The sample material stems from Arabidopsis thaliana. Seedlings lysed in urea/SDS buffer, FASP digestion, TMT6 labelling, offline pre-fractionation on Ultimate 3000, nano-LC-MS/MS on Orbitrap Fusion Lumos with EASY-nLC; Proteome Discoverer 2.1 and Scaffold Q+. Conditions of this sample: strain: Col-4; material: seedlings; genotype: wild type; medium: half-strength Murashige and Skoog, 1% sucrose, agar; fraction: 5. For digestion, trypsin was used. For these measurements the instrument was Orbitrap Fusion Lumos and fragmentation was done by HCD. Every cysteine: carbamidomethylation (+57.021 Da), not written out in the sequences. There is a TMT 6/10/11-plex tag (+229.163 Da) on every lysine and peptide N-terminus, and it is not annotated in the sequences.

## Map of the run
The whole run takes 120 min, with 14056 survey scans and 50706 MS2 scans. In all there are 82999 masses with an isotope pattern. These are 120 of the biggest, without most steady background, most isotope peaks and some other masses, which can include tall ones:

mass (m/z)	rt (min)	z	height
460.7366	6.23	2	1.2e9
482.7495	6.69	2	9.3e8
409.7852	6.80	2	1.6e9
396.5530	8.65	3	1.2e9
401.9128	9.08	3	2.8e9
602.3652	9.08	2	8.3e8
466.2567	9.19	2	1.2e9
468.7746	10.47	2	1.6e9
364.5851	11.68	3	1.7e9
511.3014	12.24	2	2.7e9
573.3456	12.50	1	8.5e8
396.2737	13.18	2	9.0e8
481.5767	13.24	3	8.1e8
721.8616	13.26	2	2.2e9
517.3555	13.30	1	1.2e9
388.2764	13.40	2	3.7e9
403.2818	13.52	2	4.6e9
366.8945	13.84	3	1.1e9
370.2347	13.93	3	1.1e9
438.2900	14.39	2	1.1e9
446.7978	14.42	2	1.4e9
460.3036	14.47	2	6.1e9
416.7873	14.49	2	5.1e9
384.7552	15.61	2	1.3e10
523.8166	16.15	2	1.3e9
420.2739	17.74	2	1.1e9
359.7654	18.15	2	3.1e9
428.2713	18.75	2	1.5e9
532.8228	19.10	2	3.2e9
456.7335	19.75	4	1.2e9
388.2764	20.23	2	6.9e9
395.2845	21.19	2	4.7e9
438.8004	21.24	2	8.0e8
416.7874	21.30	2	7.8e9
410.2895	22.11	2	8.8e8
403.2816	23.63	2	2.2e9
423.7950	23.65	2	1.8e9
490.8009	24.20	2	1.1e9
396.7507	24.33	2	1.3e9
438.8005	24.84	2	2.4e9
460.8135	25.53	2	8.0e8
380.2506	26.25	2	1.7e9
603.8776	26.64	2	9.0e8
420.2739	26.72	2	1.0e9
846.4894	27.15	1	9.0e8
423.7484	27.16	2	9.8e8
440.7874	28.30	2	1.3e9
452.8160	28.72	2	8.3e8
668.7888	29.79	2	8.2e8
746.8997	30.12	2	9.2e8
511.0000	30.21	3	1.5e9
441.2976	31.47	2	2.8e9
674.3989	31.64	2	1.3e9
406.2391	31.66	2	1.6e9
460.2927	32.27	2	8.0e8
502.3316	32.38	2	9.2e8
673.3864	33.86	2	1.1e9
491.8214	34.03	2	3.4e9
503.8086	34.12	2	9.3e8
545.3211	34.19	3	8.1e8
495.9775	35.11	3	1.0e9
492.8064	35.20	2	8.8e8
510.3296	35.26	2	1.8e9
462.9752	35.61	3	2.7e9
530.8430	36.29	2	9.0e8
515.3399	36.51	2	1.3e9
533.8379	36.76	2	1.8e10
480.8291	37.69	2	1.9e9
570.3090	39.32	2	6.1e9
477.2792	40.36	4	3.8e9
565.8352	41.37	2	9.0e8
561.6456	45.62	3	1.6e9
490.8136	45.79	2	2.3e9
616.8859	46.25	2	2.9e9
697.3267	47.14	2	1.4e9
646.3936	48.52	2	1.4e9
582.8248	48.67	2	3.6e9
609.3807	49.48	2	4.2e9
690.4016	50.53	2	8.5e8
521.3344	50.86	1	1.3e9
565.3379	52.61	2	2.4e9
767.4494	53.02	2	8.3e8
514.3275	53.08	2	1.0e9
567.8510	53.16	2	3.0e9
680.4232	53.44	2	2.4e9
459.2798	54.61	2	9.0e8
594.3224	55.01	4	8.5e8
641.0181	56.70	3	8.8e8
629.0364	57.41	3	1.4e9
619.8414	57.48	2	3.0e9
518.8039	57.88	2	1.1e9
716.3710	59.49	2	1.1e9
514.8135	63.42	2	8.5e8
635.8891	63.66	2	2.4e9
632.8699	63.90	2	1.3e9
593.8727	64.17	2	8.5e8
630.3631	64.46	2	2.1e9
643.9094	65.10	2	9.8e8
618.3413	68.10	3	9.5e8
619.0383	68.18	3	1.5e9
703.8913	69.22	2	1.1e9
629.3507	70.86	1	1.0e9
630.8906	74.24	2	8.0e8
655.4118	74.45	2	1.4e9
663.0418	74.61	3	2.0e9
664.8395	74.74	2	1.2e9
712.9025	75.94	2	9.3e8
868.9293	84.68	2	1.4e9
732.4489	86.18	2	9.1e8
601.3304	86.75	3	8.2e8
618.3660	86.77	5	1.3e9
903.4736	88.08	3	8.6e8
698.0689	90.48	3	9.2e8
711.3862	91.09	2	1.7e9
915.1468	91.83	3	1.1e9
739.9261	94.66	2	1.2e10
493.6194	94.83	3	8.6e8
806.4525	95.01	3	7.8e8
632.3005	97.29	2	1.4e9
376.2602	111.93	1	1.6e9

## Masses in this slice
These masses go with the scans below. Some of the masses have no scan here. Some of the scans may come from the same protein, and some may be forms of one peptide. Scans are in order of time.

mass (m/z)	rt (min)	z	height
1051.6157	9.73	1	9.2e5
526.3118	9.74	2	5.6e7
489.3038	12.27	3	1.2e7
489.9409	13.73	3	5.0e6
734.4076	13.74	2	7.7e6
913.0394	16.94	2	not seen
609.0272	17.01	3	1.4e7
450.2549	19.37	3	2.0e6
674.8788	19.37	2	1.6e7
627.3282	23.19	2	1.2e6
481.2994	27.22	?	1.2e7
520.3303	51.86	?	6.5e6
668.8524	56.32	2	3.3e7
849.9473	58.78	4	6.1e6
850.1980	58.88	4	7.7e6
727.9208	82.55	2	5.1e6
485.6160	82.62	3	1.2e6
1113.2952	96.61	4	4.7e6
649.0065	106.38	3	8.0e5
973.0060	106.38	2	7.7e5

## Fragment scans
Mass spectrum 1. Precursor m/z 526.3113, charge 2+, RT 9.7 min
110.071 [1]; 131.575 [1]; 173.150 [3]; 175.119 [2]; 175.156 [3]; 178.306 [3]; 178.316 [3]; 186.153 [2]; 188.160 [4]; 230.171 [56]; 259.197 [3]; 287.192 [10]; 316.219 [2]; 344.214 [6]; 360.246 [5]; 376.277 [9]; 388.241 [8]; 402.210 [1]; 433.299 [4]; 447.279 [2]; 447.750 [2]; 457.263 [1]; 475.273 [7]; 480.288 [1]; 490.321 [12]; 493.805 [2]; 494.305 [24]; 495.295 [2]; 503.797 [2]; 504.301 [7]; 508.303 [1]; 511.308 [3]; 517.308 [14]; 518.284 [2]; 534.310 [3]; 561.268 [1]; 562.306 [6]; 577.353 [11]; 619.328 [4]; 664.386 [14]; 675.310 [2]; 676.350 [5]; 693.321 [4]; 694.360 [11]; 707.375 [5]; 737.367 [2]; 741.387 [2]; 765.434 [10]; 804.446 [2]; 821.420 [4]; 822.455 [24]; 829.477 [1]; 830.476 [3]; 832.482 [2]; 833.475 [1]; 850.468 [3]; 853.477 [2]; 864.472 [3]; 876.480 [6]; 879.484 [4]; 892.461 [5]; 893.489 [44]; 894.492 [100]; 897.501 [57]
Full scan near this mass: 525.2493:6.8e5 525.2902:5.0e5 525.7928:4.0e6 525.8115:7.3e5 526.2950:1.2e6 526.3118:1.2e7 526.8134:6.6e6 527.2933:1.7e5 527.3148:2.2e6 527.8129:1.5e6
Top hit: GTSSGGK (99%)
Protein: DEK domain-containing chromatin-associated protein 3 (DEK3, Q9SUA1)
Annotation:
230.171: whole tag
259.197: a1
287.192: b1
360.246: a2
376.277: y1
388.241: b2
433.299: y2
447.279: a3
457.263: b3-H2O
475.273: b3
490.321: y3
517.308: precursor-H2O 2+
534.310: a4
562.306: b4
577.353: y4
619.328: b5
664.386: y5
676.350: b6
765.434: y6

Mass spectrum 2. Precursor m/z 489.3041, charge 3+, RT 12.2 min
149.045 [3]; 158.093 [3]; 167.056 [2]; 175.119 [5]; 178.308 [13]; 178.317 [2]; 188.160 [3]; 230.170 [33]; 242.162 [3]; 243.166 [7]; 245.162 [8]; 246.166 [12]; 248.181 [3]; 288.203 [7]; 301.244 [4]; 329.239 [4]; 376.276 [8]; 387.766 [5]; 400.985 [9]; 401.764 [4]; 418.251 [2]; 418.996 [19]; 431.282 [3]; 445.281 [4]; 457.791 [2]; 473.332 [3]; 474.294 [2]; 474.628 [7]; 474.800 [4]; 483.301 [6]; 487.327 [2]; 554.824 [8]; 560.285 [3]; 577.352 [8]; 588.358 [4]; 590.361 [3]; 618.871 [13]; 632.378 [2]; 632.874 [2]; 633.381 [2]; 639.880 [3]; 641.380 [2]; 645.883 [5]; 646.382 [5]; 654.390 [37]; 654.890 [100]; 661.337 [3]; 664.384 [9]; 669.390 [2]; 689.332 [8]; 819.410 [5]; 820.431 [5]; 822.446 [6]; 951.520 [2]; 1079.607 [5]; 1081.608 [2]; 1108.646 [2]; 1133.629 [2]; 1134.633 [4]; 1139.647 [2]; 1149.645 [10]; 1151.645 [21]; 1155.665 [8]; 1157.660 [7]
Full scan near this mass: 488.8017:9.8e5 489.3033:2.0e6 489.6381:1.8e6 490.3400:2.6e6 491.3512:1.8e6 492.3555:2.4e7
Compared with scan 1, the neutral mass is about 414.28 Da heavier. Recurring here: that scan's y1, y4 and y5.
Top hit: GKGTSSGGK (70%)
Protein: DEK domain-containing chromatin-associated protein 3 (DEK3, Q9SUA1), if the peptide is right
Annotation:
230.170: whole tag
376.276: y1
401.764: b4 2+
445.281: b5 2+
483.301: precursor-H2O 3+
577.352: y4
590.361: y8 2+
664.384: y5
822.446: y7

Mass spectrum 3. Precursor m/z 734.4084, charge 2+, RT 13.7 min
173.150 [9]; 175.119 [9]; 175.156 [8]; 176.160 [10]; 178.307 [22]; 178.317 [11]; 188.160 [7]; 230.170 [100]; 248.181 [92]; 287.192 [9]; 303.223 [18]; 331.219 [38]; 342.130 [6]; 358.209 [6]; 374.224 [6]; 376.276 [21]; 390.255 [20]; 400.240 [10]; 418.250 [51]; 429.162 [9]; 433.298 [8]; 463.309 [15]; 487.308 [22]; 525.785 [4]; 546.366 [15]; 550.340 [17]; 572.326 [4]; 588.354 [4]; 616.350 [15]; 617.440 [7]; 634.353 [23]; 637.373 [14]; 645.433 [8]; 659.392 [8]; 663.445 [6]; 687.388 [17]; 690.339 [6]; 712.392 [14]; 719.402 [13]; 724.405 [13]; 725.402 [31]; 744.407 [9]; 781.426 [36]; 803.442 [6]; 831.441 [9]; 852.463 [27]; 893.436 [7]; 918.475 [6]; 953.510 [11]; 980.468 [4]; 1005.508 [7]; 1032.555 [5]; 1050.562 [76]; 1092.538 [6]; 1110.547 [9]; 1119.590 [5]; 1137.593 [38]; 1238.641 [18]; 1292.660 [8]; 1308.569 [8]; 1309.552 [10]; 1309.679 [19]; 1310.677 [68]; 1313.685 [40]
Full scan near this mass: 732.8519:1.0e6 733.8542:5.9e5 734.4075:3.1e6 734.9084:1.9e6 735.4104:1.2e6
Top hit: TSPTAGSSSSK (99%)
Protein: DEK domain-containing chromatin-associated protein 3 (DEK3, Q9SUA1)
Annotation:
230.170: whole tag
303.223: a1
331.219: b1
376.276: y1
390.255: a2
400.240: b2-H2O
418.250: b2
463.309: y2
487.308: a3
525.785: y9 2+
550.340: y3
588.354: a4
616.350: b4
637.373: y4
659.392: a5
687.388: b5
724.405: y5
725.402: precursor-H2O 2+
744.407: b6
781.426: y6
803.442: a7
831.441: b7
852.463: y7
918.475: b8
953.510: y8
1005.508: b9
1032.555: y9-H2O
1050.562: y9
1092.538: b10
1119.590: y10-H2O
1137.593: y10

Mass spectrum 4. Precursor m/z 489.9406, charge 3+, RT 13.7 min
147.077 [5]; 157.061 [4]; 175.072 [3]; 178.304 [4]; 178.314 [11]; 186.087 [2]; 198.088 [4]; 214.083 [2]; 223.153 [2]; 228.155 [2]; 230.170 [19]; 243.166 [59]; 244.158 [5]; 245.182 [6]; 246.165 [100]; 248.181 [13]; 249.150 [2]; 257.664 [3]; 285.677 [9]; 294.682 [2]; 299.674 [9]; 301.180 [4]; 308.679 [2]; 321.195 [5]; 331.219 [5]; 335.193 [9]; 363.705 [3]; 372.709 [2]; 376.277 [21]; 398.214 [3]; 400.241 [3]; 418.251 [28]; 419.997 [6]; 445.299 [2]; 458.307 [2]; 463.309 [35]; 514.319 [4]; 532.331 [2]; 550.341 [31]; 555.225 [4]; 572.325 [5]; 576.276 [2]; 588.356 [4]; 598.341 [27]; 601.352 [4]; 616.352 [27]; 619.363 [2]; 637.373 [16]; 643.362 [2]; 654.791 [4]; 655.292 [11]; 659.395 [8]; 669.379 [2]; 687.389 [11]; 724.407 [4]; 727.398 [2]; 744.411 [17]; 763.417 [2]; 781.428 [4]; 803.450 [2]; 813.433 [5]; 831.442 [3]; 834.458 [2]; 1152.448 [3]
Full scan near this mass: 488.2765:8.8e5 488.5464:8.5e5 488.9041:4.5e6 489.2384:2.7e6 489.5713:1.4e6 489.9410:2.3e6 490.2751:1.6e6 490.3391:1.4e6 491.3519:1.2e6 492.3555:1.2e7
The same neutral mass as scan 3, in a different charge state and at about the same time. Shared peaks include scan 3's b6, b7, y1, y2, y3, y4, y5 and y6.
Top hit: TSPTAGSSSSK (99%)
Protein: DEK domain-containing chromatin-associated protein 3 (DEK3, Q9SUA1)
Annotation:
147.077: int. SS-CO
157.061: int. SS-H2O
175.072: int. SS
223.153: y2-H2O 2+
230.170: whole tag
331.219: b1
376.277: y1
400.241: b2-H2O
418.251: b2
445.299: y2-H2O
463.309: y2
532.331: y3-H2O
550.341: y3
588.356: a4
598.341: b4-H2O
616.352: b4
619.363: y4-H2O
637.373: y4
659.395: a5
669.379: b5-H2O
687.389: b5
724.407: y5
744.411: b6
763.417: y6-H2O
781.428: y6
803.450: a7
813.433: b7-H2O
831.442: b7
834.458: y7-H2O

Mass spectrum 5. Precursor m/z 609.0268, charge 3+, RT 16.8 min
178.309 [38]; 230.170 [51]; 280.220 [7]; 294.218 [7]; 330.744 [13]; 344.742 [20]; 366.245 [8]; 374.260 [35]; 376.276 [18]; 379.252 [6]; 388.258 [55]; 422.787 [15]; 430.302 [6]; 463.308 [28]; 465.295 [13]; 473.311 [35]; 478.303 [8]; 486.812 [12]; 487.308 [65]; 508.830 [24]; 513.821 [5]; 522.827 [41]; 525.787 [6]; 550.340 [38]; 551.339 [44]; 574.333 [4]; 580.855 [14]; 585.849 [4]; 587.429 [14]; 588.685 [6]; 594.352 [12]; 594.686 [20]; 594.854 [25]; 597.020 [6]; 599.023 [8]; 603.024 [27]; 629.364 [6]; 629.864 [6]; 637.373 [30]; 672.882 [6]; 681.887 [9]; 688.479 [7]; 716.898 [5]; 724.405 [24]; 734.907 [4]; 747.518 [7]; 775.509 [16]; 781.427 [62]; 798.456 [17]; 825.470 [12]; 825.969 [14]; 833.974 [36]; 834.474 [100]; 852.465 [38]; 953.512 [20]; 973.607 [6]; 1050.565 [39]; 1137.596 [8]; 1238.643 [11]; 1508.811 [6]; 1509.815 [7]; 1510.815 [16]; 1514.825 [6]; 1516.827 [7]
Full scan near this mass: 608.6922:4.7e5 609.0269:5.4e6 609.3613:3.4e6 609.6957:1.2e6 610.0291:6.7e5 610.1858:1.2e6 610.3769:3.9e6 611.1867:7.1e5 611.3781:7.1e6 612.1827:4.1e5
Compared with scan 3, the neutral mass is about 357.26 Da heavier. The peaks in common include that scan's y4, y5, y6, y7, y8, y9, y9 2+ and y10. Shifted by that mass: that scan's b1 to 688.479 (b2 here), b2 to 775.509 (b3 here), b4 to 973.607 (b5 here).
Top hit: KTSPTAGSSSSK (99%)
Protein: DEK domain-containing chromatin-associated protein 3 (DEK3, Q9SUA1)
Annotation:
230.170: whole tag
294.218: b1 2+
344.742: b2 2+
376.276: y1
379.252: b3-H2O 2+
388.258: b3 2+
463.308: y2
478.303: b5-H2O 2+
487.308: b5 2+
513.821: b6-H2O 2+
522.827: b6 2+
525.787: y9 2+
550.340: y3
551.339: b7 2+
585.849: b8-H2O 2+
587.429: b1
594.854: b8 2+
603.024: precursor-H2O 3+
629.364: b9-H2O 2+
629.864: b9-H2O 2+ isotope
637.373: y4
672.882: b10-H2O 2+
681.887: b10 2+
688.479: b2
724.405: y5
747.518: a3
775.509: b3
781.427: y6
852.465: y7
953.512: y8
973.607: b5
1050.565: y9
1137.596: y10
1238.643: y11

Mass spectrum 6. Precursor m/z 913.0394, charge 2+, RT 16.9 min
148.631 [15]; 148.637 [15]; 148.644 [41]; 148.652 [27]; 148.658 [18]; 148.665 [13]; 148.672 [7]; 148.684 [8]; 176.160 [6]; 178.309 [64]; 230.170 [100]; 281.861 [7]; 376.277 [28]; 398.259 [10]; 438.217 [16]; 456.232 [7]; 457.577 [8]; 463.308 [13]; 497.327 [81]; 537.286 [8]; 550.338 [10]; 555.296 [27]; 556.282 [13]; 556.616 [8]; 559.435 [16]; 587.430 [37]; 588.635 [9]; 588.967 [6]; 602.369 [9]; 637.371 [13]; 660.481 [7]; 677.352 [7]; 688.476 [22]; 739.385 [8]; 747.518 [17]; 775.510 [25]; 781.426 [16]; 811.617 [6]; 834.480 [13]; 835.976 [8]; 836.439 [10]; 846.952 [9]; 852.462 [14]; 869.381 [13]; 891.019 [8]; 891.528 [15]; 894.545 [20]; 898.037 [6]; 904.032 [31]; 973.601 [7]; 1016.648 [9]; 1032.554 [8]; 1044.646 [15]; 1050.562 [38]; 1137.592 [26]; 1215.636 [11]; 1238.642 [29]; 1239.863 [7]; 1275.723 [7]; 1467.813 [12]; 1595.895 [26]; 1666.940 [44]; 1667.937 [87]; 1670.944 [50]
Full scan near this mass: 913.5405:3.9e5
The same neutral mass as scan 5, in a different charge state and at about the same time. The peaks in common include that scan's y2, y3, y4, y6, y7, y9, y10 and y11.
Top hit: KTSPTAGSSSSK (99%)
Protein: DEK domain-containing chromatin-associated protein 3 (DEK3, Q9SUA1)
Annotation:
230.170: whole tag
376.277: y1
463.308: y2
550.338: y3
559.435: a1
587.430: b1
637.371: y4
660.481: a2
688.476: b2
747.518: a3
775.510: b3
781.426: y6
852.462: y7
904.032: precursor-H2O 2+
973.601: b5
1016.648: a6
1032.554: y9-H2O
1044.646: b6
1050.562: y9
1137.592: y10
1238.642: y11
1275.723: b9

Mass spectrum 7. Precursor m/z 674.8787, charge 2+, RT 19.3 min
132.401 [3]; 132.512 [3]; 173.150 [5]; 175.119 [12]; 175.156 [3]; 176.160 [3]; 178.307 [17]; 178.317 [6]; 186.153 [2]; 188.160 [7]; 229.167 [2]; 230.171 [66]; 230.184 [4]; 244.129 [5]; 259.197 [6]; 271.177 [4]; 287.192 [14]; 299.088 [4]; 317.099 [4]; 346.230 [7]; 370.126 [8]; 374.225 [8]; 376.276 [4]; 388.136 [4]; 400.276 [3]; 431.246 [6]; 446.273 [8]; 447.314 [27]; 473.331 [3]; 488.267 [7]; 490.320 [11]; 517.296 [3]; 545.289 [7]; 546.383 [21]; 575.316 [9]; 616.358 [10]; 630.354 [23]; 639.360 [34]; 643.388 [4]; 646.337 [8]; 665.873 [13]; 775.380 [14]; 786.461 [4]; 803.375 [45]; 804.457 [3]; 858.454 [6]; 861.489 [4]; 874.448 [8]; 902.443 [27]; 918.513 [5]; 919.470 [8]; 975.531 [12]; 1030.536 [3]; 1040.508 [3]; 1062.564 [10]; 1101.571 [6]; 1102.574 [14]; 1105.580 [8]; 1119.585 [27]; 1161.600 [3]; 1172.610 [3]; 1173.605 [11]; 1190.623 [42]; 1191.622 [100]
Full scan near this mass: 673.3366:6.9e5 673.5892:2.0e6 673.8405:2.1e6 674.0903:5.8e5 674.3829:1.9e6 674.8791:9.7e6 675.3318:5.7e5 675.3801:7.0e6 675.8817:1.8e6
Top hit: GSGGGEEVKA (99%)
Protein: DEK domain-containing chromatin-associated protein 3 (DEK3, Q9SUA1) (or a close relative)
Annotation:
230.171: whole tag
259.197: a1
287.192: b1
346.230: a2
374.225: b2
431.246: b3
447.314: y2
488.267: b4
517.296: a5
545.289: b5
546.383: y3
630.354: b9 2+
665.873: precursor-H2O 2+
775.380: a7
786.461: y5-H2O
803.375: b7
861.489: y6
874.448: a8
902.443: b8
918.513: y7
975.531: y8
1062.564: y9

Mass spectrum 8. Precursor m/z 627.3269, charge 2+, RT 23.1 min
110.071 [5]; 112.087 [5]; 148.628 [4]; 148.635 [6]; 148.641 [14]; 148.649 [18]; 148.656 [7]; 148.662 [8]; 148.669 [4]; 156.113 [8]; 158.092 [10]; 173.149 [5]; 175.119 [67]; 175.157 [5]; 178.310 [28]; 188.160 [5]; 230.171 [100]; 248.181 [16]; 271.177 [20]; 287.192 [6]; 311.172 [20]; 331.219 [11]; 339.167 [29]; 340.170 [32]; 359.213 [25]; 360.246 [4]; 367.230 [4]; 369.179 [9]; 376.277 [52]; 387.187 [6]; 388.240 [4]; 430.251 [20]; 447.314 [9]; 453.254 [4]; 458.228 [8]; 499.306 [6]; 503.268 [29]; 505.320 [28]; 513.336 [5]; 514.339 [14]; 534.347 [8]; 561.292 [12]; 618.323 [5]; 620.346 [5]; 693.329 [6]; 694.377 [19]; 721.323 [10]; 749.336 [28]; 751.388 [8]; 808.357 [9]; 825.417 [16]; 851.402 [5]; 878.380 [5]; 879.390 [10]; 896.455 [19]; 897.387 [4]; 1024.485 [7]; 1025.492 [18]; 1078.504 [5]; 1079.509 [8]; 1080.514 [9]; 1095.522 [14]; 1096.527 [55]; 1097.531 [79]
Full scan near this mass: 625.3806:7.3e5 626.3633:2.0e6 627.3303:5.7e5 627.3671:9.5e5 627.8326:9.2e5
Top hit: GTDMDEK (99%)
Protein: DEK domain-containing chromatin-associated protein 3 (DEK3, Q9SUA1)
Annotation:
230.171: whole tag
287.192: b1
360.246: a2
376.277: y1
388.240: b2
503.268: b3
505.320: y2
618.323: precursor-H2O 2+
620.346: y3
749.336: b5
751.388: y4
878.380: b6

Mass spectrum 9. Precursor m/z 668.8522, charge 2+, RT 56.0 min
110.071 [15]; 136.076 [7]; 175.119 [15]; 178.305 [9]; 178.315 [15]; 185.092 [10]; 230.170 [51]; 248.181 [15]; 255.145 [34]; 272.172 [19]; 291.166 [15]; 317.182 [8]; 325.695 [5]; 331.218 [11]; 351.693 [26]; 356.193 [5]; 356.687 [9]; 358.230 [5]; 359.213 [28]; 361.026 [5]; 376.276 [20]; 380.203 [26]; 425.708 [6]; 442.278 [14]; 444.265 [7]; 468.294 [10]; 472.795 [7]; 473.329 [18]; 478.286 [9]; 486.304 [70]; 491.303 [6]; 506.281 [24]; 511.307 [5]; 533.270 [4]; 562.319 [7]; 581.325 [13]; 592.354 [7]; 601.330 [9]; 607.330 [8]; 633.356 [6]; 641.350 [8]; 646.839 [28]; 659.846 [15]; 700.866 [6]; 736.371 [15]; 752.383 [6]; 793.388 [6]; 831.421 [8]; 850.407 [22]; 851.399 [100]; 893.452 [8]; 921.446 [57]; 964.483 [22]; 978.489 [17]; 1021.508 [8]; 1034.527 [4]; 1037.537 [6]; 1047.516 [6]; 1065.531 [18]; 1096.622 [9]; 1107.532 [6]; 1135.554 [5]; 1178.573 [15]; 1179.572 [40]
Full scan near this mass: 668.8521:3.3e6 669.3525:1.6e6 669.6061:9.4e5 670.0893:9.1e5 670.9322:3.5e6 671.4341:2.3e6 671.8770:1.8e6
Top hit: EFTEDLTPR (99%)
Protein: DEK domain-containing chromatin-associated protein 3 (DEK3, Q9SUA1)
Annotation:
175.119: y1
230.170: whole tag
255.145: y2-NH3
272.172: y2
331.218: a1
356.193: y3-NH3
356.687: y6-H2O 2+
359.213: b1
468.294: y4-H2O
478.286: a2
486.304: y4
506.281: b2
601.330: y5
607.330: b3
659.846: precursor-H2O 2+
736.371: b4
831.421: y7
851.399: b5
964.483: b6
978.489: y8
1037.537: a7
1047.516: b7-H2O
1065.531: b7

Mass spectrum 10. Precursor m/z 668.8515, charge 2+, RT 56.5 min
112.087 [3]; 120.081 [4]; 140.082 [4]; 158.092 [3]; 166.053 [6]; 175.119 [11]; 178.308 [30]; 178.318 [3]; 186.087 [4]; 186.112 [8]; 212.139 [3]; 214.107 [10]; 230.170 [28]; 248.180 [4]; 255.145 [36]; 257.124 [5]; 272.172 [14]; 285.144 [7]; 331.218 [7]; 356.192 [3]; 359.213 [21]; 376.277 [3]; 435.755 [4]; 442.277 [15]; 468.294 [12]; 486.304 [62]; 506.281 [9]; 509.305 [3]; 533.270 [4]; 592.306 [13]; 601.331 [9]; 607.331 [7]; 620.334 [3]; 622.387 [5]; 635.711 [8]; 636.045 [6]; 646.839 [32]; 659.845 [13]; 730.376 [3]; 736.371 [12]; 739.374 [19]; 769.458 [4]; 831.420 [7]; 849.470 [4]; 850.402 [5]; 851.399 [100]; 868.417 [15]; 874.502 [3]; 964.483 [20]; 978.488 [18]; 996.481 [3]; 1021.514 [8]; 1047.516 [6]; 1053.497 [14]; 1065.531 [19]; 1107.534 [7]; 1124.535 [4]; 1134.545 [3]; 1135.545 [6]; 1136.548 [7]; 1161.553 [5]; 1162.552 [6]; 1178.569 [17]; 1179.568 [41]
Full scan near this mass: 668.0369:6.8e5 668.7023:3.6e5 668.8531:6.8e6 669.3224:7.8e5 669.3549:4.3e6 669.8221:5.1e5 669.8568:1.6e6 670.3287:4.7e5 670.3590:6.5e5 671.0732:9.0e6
The same precursor as scan 9. The peaks in common include that scan's b6, b7, y1, y2, y4, y5, y7 and y8.
Top hit: EFTEDLTPR (99%)
Protein: DEK domain-containing chromatin-associated protein 3 (DEK3, Q9SUA1)
Annotation:
112.087: imm(R-NH3)
120.081: imm(F)
158.092: y1-NH3
175.119: y1
230.170: whole tag
255.145: y2-NH3
272.172: y2
331.218: a1
356.192: y3-NH3
359.213: b1
468.294: y4-H2O
486.304: y4
506.281: b2
601.331: y5
607.331: b3
659.845: precursor-H2O 2+
730.376: y6
736.371: b4
831.420: y7
851.399: b5
964.483: b6
978.488: y8
1047.516: b7-H2O
1065.531: b7

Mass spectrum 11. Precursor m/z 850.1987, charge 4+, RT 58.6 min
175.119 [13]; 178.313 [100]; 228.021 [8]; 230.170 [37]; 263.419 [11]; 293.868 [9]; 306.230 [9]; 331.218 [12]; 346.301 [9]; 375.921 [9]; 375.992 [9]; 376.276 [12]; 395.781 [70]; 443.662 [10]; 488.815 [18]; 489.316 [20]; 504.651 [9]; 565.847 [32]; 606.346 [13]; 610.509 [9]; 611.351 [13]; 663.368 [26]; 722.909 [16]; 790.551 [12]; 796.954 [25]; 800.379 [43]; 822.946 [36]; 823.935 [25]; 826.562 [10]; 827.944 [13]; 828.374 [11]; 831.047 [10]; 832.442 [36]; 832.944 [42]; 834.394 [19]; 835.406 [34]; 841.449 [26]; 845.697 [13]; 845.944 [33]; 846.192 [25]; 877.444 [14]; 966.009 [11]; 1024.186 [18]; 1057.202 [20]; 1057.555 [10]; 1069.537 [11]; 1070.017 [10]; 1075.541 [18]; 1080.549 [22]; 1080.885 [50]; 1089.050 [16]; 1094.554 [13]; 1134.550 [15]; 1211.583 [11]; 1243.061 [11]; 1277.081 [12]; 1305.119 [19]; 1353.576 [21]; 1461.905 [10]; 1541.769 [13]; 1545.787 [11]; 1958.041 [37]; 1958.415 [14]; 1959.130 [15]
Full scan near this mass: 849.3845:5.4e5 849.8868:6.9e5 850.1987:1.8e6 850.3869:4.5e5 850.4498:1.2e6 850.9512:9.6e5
Top hit: VEVTKDEGQAEATNMDEDADGKK via the M+1 peak (90%)
Protein: DEK domain-containing chromatin-associated protein 3 (DEK3, Q9SUA1)
Annotation:
230.170: whole tag
376.276: y1
395.781: y3 2+
488.815: y5 2+
489.316: y5 2+ isotope
565.847: b6 2+
722.909: b9 2+
790.551: y3
822.946: b11 2+
845.697: precursor-NH3 4+
845.944: precursor-NH3 4+ isotope
846.192: precursor-NH3 4+ 2nd isotope
966.009: b14 2+
1069.537: y16 2+
1089.050: b16 2+

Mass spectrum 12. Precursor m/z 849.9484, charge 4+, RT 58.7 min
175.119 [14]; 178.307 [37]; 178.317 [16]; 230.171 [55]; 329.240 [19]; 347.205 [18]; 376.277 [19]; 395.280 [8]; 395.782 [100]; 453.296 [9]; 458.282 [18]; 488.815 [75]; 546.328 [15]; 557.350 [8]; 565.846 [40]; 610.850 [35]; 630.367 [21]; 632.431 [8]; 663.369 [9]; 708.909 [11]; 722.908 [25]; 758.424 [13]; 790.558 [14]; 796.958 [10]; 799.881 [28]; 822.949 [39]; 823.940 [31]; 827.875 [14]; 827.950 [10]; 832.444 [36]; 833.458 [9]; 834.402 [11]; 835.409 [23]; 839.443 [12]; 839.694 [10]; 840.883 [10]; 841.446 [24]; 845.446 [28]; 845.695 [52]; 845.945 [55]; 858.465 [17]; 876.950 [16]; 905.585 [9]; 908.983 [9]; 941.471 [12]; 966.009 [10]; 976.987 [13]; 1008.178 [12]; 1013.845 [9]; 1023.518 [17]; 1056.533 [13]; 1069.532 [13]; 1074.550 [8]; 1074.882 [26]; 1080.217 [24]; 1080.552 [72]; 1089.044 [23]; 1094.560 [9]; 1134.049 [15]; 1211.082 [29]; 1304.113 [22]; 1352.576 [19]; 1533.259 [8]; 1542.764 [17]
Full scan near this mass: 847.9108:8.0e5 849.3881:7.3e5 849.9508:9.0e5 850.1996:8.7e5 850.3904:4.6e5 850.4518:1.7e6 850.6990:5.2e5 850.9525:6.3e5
Top hit: VEVTKDEGQAEATNMDEDADGKK (99%)
Protein: DEK domain-containing chromatin-associated protein 3 (DEK3, Q9SUA1)
Annotation:
230.171: whole tag
329.240: b1
376.277: y1
395.782: y3 2+
453.296: y4 2+
458.282: b2
488.815: y5 2+
546.328: y6 2+
557.350: b3
565.846: b6 2+
610.850: y7 2+
630.367: b7 2+
722.908: b9 2+
758.424: b10 2+
790.558: y3
822.949: b11 2+
845.446: precursor-H2O 4+
845.695: precursor-NH3 4+
845.945: precursor-NH3 4+ isotope
858.465: b12 2+
876.950: y12 2+
905.585: y4
908.983: b13 2+
941.471: y13 2+
966.009: b14 2+
976.987: y14 2+
1023.518: y22 3+
1069.532: y16 2+
1089.044: b16 2+
1134.049: y17 2+
1211.082: b18 2+
1304.113: b20 2+

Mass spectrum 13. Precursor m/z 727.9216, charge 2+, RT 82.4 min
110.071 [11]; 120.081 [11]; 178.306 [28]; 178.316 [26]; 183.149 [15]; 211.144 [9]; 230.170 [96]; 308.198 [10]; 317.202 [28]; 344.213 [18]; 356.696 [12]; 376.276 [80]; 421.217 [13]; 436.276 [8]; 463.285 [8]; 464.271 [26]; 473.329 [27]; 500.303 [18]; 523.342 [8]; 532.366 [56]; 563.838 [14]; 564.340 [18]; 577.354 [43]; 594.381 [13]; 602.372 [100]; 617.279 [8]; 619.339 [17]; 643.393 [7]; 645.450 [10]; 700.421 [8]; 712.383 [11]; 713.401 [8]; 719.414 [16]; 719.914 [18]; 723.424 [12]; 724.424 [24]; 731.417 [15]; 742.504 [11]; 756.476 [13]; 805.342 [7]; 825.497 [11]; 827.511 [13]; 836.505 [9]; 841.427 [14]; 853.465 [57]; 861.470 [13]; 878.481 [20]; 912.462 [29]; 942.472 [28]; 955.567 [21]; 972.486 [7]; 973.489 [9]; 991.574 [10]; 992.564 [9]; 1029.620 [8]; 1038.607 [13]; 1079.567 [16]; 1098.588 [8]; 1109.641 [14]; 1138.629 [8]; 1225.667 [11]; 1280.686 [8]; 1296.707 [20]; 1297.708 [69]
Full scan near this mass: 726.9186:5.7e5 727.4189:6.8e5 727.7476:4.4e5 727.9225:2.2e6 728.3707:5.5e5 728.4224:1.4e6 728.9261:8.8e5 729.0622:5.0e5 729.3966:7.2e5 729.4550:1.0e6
Top hit: SFLFEPEK (85%)
Protein: glutamate-1-semialdehyde 2,1-aminomutase (AT9943_LOCUS13094, A0A7G2ESI9)
Annotation:
120.081: imm(F)
230.170: whole tag
317.202: b1
376.276: y1
436.276: a2
464.271: b2
577.354: b3
602.372: y3
713.401: y4-H2O
724.424: b4
731.417: y4
853.465: b5
878.481: y5
991.574: y6
1079.567: b7
1138.629: y7

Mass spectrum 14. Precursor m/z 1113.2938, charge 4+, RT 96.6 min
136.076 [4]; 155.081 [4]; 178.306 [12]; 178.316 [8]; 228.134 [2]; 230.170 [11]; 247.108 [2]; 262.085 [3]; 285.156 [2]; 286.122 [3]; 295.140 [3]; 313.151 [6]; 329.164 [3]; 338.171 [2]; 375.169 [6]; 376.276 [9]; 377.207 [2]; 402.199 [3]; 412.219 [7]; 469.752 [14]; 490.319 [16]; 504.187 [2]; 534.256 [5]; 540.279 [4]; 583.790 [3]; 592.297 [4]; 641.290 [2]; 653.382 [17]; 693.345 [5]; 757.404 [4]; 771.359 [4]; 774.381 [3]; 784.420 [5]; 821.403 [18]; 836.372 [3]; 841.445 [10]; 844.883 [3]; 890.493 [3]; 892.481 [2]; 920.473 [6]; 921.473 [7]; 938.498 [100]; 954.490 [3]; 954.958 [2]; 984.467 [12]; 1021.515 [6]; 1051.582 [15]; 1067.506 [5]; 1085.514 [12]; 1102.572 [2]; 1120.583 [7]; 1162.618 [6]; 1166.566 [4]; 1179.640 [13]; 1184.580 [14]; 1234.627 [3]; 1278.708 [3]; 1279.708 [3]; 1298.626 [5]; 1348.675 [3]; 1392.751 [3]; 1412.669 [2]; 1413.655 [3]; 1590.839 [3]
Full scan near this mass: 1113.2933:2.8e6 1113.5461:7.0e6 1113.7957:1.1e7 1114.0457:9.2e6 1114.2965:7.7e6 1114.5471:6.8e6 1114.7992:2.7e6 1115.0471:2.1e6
Top hit: unassigned

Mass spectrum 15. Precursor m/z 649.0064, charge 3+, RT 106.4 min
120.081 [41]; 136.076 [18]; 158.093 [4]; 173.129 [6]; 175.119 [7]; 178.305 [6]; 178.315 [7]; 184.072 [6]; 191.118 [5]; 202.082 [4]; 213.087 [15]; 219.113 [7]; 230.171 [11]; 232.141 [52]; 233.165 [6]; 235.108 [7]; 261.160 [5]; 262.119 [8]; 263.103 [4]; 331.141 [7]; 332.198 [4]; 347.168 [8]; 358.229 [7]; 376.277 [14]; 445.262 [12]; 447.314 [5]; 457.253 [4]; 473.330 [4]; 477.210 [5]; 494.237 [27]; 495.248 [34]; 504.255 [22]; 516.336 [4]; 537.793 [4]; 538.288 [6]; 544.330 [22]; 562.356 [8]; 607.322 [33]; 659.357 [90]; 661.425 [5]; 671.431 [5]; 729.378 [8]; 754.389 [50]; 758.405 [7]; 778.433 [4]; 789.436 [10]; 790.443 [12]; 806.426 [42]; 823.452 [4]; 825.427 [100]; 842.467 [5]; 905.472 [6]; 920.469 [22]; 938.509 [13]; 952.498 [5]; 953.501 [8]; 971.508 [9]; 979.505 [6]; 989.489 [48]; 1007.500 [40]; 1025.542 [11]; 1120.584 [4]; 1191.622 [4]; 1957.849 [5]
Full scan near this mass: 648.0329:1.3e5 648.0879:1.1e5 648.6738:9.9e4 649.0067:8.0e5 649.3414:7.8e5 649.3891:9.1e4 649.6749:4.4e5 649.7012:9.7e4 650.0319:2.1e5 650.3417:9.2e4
Top hit: QSVDFNSIAFLFDGR (99%)
Protein: Small ubiquitin-related modifier 2 (SUMO2, Q9FLP6)
Annotation:
120.081: imm(F)
158.093: y1-NH3
175.119: y1
184.072: int. NS-H2O
191.118: int. AF-CO
202.082: int. NS
219.113: int. AF
230.171: whole tag
232.141: y2
233.165: int. FL-CO
235.108: int. DF-CO
261.160: int. FL
262.119: int. FN
263.103: int. DF
332.198: int. IAF
347.168: y3
358.229: b1
445.262: b2
477.210: y4-NH3
494.237: y4
516.336: a3
544.330: b3
607.322: y5
659.357: b4
754.389: y6
778.433: a5
806.426: b5
825.427: y7
920.469: b6
938.509: y8
979.505: a7
989.489: b7-H2O
1007.500: b7
1025.542: y9
1120.584: b8
1191.622: b9

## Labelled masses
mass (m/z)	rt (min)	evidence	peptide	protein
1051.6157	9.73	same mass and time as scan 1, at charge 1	GTSSGGK	DEK3
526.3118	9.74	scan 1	GTSSGGK	DEK3
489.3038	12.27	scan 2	GKGTSSGGK (uncertain)	DEK3, if the peptide is right
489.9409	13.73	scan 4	TSPTAGSSSSK	DEK3
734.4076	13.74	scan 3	TSPTAGSSSSK	DEK3
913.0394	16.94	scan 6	KTSPTAGSSSSK	DEK3
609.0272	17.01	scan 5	KTSPTAGSSSSK	DEK3
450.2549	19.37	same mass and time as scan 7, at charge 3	GSGGGEEVKA	DEK3 (or a close relative)
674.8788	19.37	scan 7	GSGGGEEVKA	DEK3 (or a close relative)
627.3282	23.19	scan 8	GTDMDEK	DEK3
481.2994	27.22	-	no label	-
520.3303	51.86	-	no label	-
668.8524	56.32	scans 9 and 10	EFTEDLTPR	DEK3
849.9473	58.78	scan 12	VEVTKDEGQAEATNMDEDADGKK	DEK3
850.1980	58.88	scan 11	VEVTKDEGQAEATNMDEDADGKK via the M+1 peak	DEK3
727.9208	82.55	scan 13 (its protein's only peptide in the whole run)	SFLFEPEK	glutamate-1-semialdehyde 2,1-aminomutase (A0A7G2ESI9) (rests on one peptide)
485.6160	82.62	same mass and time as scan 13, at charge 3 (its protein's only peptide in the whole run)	SFLFEPEK	glutamate-1-semialdehyde 2,1-aminomutase (A0A7G2ESI9) (rests on one peptide)
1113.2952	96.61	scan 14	no label	-
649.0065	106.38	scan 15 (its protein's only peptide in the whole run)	QSVDFNSIAFLFDGR	SUMO2 (rests on one peptide)
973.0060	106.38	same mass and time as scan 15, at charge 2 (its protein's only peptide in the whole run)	QSVDFNSIAFLFDGR	SUMO2 (rests on one peptide)

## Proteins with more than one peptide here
- Scans 1, 3, 4, 5, 6, 7, 8, 9, 10, 11 and 12: 7 peptides of DEK domain-containing chromatin-associated protein 3 (DEK3, Q9SUA1). These scans cover residues 90-112, 193-199, 289-295, 485-496, 710-718 and 754-763 of its 763 residues. 1 of the peptides could also come from a close relative. Scan 2 may belong here too.